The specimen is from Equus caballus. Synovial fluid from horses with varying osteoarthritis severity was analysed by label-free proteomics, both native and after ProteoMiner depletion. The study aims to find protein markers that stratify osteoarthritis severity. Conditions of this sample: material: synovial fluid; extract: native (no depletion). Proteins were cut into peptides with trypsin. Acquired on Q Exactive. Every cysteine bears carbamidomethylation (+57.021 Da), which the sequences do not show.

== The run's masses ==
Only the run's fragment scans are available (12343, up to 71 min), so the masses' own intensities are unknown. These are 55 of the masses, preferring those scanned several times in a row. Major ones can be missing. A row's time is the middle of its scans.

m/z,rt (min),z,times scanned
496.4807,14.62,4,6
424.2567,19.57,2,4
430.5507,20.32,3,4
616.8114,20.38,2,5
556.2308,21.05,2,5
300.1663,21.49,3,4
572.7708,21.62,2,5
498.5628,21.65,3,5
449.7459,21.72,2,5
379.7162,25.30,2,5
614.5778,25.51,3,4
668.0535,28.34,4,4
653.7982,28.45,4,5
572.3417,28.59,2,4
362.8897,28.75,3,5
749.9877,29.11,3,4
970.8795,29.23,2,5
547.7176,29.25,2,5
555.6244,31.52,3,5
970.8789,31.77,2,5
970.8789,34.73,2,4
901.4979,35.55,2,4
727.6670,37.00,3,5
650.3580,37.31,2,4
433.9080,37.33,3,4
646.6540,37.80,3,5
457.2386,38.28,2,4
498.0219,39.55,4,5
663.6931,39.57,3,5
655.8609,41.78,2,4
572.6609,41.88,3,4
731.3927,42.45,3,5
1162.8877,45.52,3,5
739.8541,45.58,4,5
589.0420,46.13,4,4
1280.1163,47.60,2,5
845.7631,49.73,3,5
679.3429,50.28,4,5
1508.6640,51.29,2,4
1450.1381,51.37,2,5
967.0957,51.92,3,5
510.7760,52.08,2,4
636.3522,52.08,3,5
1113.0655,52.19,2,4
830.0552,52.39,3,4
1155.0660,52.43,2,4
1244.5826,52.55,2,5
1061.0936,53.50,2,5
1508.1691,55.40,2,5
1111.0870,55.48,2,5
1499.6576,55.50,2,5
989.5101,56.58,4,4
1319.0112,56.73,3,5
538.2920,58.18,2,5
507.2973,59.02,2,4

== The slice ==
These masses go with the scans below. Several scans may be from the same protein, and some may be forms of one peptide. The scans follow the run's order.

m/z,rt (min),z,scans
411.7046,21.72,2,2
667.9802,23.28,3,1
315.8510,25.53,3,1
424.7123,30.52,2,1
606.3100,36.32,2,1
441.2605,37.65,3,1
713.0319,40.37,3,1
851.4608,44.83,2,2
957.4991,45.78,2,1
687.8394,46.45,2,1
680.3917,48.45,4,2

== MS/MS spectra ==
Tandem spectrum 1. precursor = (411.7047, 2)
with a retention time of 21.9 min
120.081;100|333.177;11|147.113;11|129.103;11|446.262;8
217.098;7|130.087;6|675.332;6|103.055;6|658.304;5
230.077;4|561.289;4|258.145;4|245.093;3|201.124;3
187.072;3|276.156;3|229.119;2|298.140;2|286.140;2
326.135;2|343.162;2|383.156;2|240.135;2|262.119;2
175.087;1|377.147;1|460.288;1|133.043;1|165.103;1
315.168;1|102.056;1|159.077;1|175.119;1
Best match: FNDLGEK
Reliability: 0.99
From: Albumin (ALB, P35747)
Peaks accounted for: 120.08 Imm-F | 333.18 y3 | 147.11 y1 | 129.10 y1-H2O | 446.26 y4 | 130.09 y1-NH3 | 675.33 y6 | 658.30 y6-NH3 | 230.08 ND internal | 561.29 y5 | 258.15 y2-H2O | 245.09 b2-NH3 | 201.12 DL-CO internal | 187.07 GE internal | 276.16 y2 | 229.12 DL internal | 286.14 DLG internal | 343.16 NDL internal | 262.12 b2 | 377.15 b3 | 315.17 y3-H2O | 102.06 Imm-E | 159.08 GE-CO internal

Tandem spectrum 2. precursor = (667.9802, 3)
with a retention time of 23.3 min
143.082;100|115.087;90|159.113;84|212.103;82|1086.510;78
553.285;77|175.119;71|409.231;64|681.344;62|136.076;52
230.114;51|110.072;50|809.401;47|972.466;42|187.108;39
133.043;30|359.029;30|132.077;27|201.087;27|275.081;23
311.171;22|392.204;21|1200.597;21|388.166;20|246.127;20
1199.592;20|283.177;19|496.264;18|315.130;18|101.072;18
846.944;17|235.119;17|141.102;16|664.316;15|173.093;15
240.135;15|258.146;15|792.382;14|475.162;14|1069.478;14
Best match: AASVAENCINYQQGSPHR
Reliability: 0.99
From: Cystatin LXN-type domain-containing protein (A0A9L0SZA4)
Peaks accounted for: 143.08 b2 | 115.09 a2 | 159.11 SV-CO internal | 212.10 b3-H2O | 1086.51 y9 | 553.29 y5 | 175.12 y1 | 409.23 y3 | 681.34 y6 | 136.08 Imm-Y | 230.11 b3 | 110.07 Imm-H | 809.40 y7 | 972.47 y8 | 187.11 SV internal | 133.04 Imm-C(cam) | 201.09 AE internal | 275.08 NC internal | 311.17 b4-H2O | 392.20 y3-NH3 | 1200.60 y10 iso1 | 388.17 NCI internal | 1199.59 y10 | 496.26 y4 | 315.13 AEN internal | 101.07 Imm-Q | 235.12 PH internal | 664.32 y6-NH3 | 173.09 AE-CO internal | 240.14 ASV-H2O internal | 258.15 ASV internal | 792.38 y7-NH3 | 475.16 AENC internal | 1069.48 y9-NH3

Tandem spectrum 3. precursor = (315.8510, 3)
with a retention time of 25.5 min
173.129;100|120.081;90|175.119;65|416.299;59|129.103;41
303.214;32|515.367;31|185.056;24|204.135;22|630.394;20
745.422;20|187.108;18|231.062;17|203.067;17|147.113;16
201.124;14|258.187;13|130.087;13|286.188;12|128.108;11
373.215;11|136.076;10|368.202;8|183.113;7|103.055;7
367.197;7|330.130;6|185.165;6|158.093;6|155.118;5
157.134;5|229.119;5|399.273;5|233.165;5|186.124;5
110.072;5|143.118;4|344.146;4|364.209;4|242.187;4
Best match: SLDDVIKR
Reliability: 0.99
From: Aldehyde dehydrogenase 1A1 (ALDH1A1, P15437)
Peaks accounted for: 173.13 a2 | 175.12 y1 | 416.30 y3 | 303.21 y2 | 515.37 y4 | 630.39 y5 | 745.42 y6 | 231.06 DD internal | 203.07 DD-CO internal | 201.12 b2 | 258.19 y4++ | 286.19 y2-NH3 | 373.22 y6++ | 183.11 b2-H2O | 330.13 DDV internal | 158.09 y1-NH3 | 229.12 LD internal | 399.27 y3-NH3 | 344.15 LDD internal | 364.21 y6-H2O++ | 242.19 IK internal

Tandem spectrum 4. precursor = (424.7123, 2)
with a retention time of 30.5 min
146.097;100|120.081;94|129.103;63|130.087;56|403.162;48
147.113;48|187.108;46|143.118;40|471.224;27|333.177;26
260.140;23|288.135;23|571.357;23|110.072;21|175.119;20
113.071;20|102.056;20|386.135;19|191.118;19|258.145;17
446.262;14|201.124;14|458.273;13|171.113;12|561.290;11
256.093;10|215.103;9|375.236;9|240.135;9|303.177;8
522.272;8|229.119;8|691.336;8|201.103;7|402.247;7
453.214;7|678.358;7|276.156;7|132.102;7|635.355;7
Relative to scan 1, this peptide measures about 26.02 Da heavier. Shared peaks include scan 1's y1, y2, y3, y4 and y5. Shifted by that mass: scan 1's b2 to 288.14, b3 to 403.16.
Best match: (+26.02)-FNDLGEK
Reliability: 0.90
From: Albumin (ALB, P35747)
Peaks accounted for: 146.10 a1 | 120.08 Imm-F | 129.10 y1-H2O | 130.09 y1-NH3 | 403.16 b3 | 147.11 y1 | 143.12 LG-CO internal | 333.18 y3 | 260.14 a2 | 288.14 b2 | 102.06 Imm-E | 386.14 b3-NH3 | 258.15 y2-H2O | 446.26 y4 | 201.12 DL-CO internal | 171.11 LG internal | 561.29 y5 | 229.12 DL internal | 276.16 y2

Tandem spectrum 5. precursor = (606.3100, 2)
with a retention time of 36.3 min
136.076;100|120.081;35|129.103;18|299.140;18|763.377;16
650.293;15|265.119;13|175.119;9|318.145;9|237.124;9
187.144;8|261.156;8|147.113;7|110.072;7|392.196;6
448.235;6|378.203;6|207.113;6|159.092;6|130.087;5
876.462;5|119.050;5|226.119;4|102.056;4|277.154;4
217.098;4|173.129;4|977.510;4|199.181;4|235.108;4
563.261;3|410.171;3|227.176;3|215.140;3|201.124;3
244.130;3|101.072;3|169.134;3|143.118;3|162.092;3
Best match: FSTLLSDCIR
Reliability: 0.99
From: Niban apoptosis regulator 1 (NIBAN1, A0A9L0THA7)
Peaks accounted for: 120.08 Imm-F | 763.38 y6 | 650.29 y5 | 175.12 y1 | 318.15 b3-H2O | 448.24 y3 | 207.11 a2 | 876.46 y7 | 217.10 b2-H2O | 977.51 y8 | 235.11 b2 | 563.26 y4

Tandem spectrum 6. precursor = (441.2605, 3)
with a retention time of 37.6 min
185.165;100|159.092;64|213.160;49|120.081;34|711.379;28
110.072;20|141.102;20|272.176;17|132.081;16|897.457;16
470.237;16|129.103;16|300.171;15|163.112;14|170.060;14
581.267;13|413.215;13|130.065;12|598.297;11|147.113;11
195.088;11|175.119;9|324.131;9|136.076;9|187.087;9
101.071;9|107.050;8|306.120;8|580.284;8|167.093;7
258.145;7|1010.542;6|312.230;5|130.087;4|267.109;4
Best match: VLVLWLQGHEK
Reliability: 0.99
From: Ig-like domain-containing protein (A0A9L0SDG9)
Peaks accounted for: 185.17 a2 | 159.09 Imm-W | 213.16 b2 | 711.38 y6 | 110.07 Imm-H | 272.18 LW-CO internal | 897.46 y7 | 470.24 y4 | 129.10 y1-H2O | 300.17 LW internal | 581.27 y5-NH3 | 413.22 y3 | 598.30 y5 | 147.11 y1 | 195.09 GH internal | 324.13 GHE internal | 101.07 Imm-Q | 306.12 GHE-H2O internal | 580.28 y5-H2O | 167.09 GH-CO internal | 258.15 y2-H2O | 1010.54 y8 | 312.23 b3 | 130.09 y1-NH3 | 267.11 HE internal

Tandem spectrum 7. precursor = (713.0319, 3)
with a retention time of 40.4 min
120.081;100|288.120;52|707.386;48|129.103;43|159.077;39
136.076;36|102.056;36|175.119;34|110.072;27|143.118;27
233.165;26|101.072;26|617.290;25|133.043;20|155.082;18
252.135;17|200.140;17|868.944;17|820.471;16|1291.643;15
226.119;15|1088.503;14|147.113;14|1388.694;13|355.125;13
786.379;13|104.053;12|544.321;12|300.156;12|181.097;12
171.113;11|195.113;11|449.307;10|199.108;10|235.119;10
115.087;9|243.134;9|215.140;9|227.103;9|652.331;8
Best match: TGELPPGPPPENMIYQQLR
Reliability: 0.99
From: Prostaglandin reductase 1 (PTGR1, A0A9L0S2F1)
Peaks accounted for: 288.12 b3 | 707.39 y5 | 159.08 b2 | 136.08 Imm-Y | 102.06 Imm-E | 175.12 y1 | 101.07 Imm-Q | 252.14 PPG internal | 868.94 y15++ | 820.47 y6 | 1291.64 y10 | 1388.69 y11 | 104.05 Imm-M | 544.32 y4 | 300.16 GEL internal | 652.33 b7

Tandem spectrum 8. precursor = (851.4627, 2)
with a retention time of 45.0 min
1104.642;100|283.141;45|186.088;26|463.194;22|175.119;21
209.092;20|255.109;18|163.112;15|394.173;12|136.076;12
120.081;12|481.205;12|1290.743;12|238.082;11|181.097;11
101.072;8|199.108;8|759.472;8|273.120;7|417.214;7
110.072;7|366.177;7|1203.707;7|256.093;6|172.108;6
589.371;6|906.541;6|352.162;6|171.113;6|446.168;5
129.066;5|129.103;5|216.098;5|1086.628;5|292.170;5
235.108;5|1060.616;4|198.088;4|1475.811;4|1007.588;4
Best match: EPGQSVPTFAVTSLLR
Reliability: 0.99
From: Ig-like domain-containing protein (A0A9L0SDG9)
Peaks accounted for: 1104.64 y10 | 283.14 PGQ internal | 186.09 GQ internal | 175.12 y1 | 209.09 b2-H2O | 255.11 GQS-H2O internal | 394.17 b4-H2O | 120.08 Imm-F | 481.21 b5-H2O | 1290.74 y12 | 101.07 Imm-Q | 199.11 a2 | 759.47 y7 | 273.12 GQS internal | 417.21 PTFA internal | 1203.71 y11 | 589.37 y5 | 906.54 y8 | 171.11 AV internal | 216.10 QS internal | 1086.63 y10-H2O | 198.09 QS-H2O internal | 1475.81 y14 | 1007.59 y9

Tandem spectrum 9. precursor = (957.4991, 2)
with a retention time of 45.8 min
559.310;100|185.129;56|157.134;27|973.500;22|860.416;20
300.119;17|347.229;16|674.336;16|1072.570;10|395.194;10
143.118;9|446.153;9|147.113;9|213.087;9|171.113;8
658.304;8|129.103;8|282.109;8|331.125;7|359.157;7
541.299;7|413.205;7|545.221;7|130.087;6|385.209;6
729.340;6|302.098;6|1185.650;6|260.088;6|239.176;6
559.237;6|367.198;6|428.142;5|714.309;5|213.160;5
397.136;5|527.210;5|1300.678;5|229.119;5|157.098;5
Best match: IAVGSDADLVIWDPDSIK
Reliability: 0.99
From: Dihydropyrimidinase-related protein 2 (DPYSL2, A0A9L0SPS8)
Peaks accounted for: 559.31 y5 | 185.13 b2 | 157.13 a2 | 973.50 y8 | 860.42 y7 | 300.12 PDS internal | 347.23 y3 | 674.34 y6 | 1072.57 y9 | 143.12 AV-CO internal | 147.11 y1 | 213.09 DP internal | 171.11 AV internal | 129.10 y1-H2O | 282.11 PDS-H2O internal | 331.13 GSDA internal | 359.16 VGSD internal | 541.30 y5-H2O | 413.21 PDSI internal | 130.09 y1-NH3 | 729.34 b8 | 302.10 DAD internal | 1185.65 y10 | 260.09 GSD internal | 213.16 LV internal | 1300.68 y11 | 229.12 DL internal | 157.10 VG internal

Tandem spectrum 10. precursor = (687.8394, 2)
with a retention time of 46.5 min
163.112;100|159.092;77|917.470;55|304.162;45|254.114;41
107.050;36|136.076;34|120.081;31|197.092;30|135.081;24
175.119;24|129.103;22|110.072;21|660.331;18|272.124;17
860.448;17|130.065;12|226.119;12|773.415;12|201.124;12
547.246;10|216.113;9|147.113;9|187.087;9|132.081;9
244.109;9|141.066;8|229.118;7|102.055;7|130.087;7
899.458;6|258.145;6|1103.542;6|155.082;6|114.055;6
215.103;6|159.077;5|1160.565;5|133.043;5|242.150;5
Best match: (+42.01)-ATGWGSLLQDER
Reliability: 0.99
From: Glutathione synthetase (GSS, A0A9L0TCI5)
Peaks accounted for: 159.09 Imm-W | 917.47 y8 | 304.16 y2 | 254.11 b3-H2O | 197.09 b2-H2O | 175.12 y1 | 660.33 y5 | 272.12 b3 | 860.45 y7 | 773.42 y6 | 201.12 SL internal | 547.25 y4 | 216.11 GW-CO internal | 244.11 GW internal | 141.07 TG-H2O internal | 102.06 Imm-E | 899.46 y8-H2O | 258.15 GSL internal | 1103.54 y9 | 114.06 b1 | 215.10 b2 | 159.08 TG internal | 1160.57 y10 | 242.15 LQ internal

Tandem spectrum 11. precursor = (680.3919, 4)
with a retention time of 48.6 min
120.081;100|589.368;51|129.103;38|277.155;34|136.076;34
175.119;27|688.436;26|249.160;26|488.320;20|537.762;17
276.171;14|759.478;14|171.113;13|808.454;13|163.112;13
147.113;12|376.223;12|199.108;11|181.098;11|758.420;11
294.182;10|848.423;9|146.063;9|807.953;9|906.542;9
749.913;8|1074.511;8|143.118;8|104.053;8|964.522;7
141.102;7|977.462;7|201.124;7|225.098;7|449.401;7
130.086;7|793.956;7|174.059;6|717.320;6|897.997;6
Against scan 8, the neutral mass is about 1016.63 Da heavier. The peaks in common include scan 8's y1, y5, y7 and y8.
Best match: YLVFKPLREPGQSVPTFAVTSLLR
Reliability: 0.90
From: Ig-like domain-containing protein (A0A9L0SDG9)
Peaks accounted for: 120.08 Imm-F | 589.37 y5 | 277.16 b2 | 136.08 Imm-Y | 175.12 y1 | 688.44 y6 | 249.16 a2 | 488.32 y4 | 276.17 FK internal | 759.48 y7 | 171.11 AV internal | 808.45 b14++ iso1 | 376.22 b3 | 199.11 PT internal | 181.10 PT-H2O internal | 758.42 b13++ | 807.95 b14++ | 906.54 y8 | 749.91 b13-NH3++ | 143.12 AV-CO internal | 201.12 VT internal | 898.00 b16-H2O++

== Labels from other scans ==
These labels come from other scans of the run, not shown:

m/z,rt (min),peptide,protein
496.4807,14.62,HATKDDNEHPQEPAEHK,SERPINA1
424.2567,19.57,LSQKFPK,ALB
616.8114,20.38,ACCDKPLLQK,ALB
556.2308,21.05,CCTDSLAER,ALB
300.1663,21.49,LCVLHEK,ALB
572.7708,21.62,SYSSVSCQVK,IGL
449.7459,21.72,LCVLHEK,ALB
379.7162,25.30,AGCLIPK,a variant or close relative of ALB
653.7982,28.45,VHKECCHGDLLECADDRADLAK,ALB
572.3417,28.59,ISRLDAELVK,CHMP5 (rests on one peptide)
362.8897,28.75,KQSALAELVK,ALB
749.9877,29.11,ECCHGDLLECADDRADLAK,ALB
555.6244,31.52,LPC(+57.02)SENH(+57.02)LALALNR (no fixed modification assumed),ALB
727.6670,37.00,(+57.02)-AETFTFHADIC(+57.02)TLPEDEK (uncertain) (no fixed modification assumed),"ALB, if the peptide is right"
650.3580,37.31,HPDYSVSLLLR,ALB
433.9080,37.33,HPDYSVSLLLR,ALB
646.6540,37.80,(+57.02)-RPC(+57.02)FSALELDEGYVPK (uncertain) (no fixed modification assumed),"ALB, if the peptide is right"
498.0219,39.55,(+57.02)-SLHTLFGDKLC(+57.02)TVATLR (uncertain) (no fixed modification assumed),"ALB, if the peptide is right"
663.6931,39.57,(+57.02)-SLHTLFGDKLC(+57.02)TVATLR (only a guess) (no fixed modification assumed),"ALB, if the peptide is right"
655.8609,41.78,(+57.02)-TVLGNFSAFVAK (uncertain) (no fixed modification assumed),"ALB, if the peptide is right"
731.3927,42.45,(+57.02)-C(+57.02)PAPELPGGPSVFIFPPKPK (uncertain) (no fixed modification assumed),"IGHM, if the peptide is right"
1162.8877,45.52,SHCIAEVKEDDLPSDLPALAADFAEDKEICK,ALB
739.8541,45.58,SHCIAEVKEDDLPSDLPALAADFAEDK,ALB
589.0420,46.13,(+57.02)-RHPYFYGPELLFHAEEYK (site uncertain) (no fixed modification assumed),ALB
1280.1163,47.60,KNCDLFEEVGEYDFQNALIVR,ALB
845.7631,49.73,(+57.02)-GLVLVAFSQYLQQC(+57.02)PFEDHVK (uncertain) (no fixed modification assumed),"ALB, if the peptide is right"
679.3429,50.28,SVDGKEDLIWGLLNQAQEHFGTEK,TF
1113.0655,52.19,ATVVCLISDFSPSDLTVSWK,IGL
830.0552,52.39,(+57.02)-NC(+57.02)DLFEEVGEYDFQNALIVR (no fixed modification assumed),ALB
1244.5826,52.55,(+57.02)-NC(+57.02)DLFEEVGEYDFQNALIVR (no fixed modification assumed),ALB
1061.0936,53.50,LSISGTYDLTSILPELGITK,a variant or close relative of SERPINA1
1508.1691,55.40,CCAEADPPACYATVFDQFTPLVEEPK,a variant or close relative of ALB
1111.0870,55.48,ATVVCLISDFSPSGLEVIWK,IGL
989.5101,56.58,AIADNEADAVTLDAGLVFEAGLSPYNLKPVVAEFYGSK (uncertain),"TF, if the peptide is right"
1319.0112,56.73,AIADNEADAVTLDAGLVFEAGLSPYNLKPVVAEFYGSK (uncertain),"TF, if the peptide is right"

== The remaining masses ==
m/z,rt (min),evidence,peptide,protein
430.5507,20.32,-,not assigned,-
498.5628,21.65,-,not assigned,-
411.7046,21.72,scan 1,FNDLGEK,ALB
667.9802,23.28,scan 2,AASVAENCINYQQGSPHR,Cystatin LXN-type domain-containing protein (A0A9L0SZA4)
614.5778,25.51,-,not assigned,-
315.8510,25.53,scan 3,SLDDVIKR,ALDH1A1
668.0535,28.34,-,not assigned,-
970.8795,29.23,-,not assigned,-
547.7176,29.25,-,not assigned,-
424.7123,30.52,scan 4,(+26.02)-FNDLGEK,ALB
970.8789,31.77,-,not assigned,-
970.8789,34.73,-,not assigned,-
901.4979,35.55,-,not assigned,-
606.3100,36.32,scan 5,FSTLLSDCIR,NIBAN1
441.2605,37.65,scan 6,VLVLWLQGHEK,Ig-like domain-containing protein (A0A9L0SDG9)
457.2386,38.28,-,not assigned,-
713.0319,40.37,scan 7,TGELPPGPPPENMIYQQLR,PTGR1
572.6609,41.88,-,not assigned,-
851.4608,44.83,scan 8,EPGQSVPTFAVTSLLR,Ig-like domain-containing protein (A0A9L0SDG9)
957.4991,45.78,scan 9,IAVGSDADLVIWDPDSIK,DPYSL2
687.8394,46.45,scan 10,(+42.01)-ATGWGSLLQDER,GSS
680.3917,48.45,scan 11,YLVFKPLREPGQSVPTFAVTSLLR,Ig-like domain-containing protein (A0A9L0SDG9)
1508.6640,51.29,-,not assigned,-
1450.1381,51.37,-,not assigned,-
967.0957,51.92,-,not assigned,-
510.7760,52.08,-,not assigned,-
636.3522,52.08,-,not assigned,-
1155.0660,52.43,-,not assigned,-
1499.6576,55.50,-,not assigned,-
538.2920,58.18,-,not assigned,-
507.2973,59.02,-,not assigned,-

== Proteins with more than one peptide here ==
- Scans 6, 8 and 11: 3 peptides of Ig-like domain-containing protein (A0A9L0SDG9). These scans cover residues 292-302 and 308-331 of its 385 residues.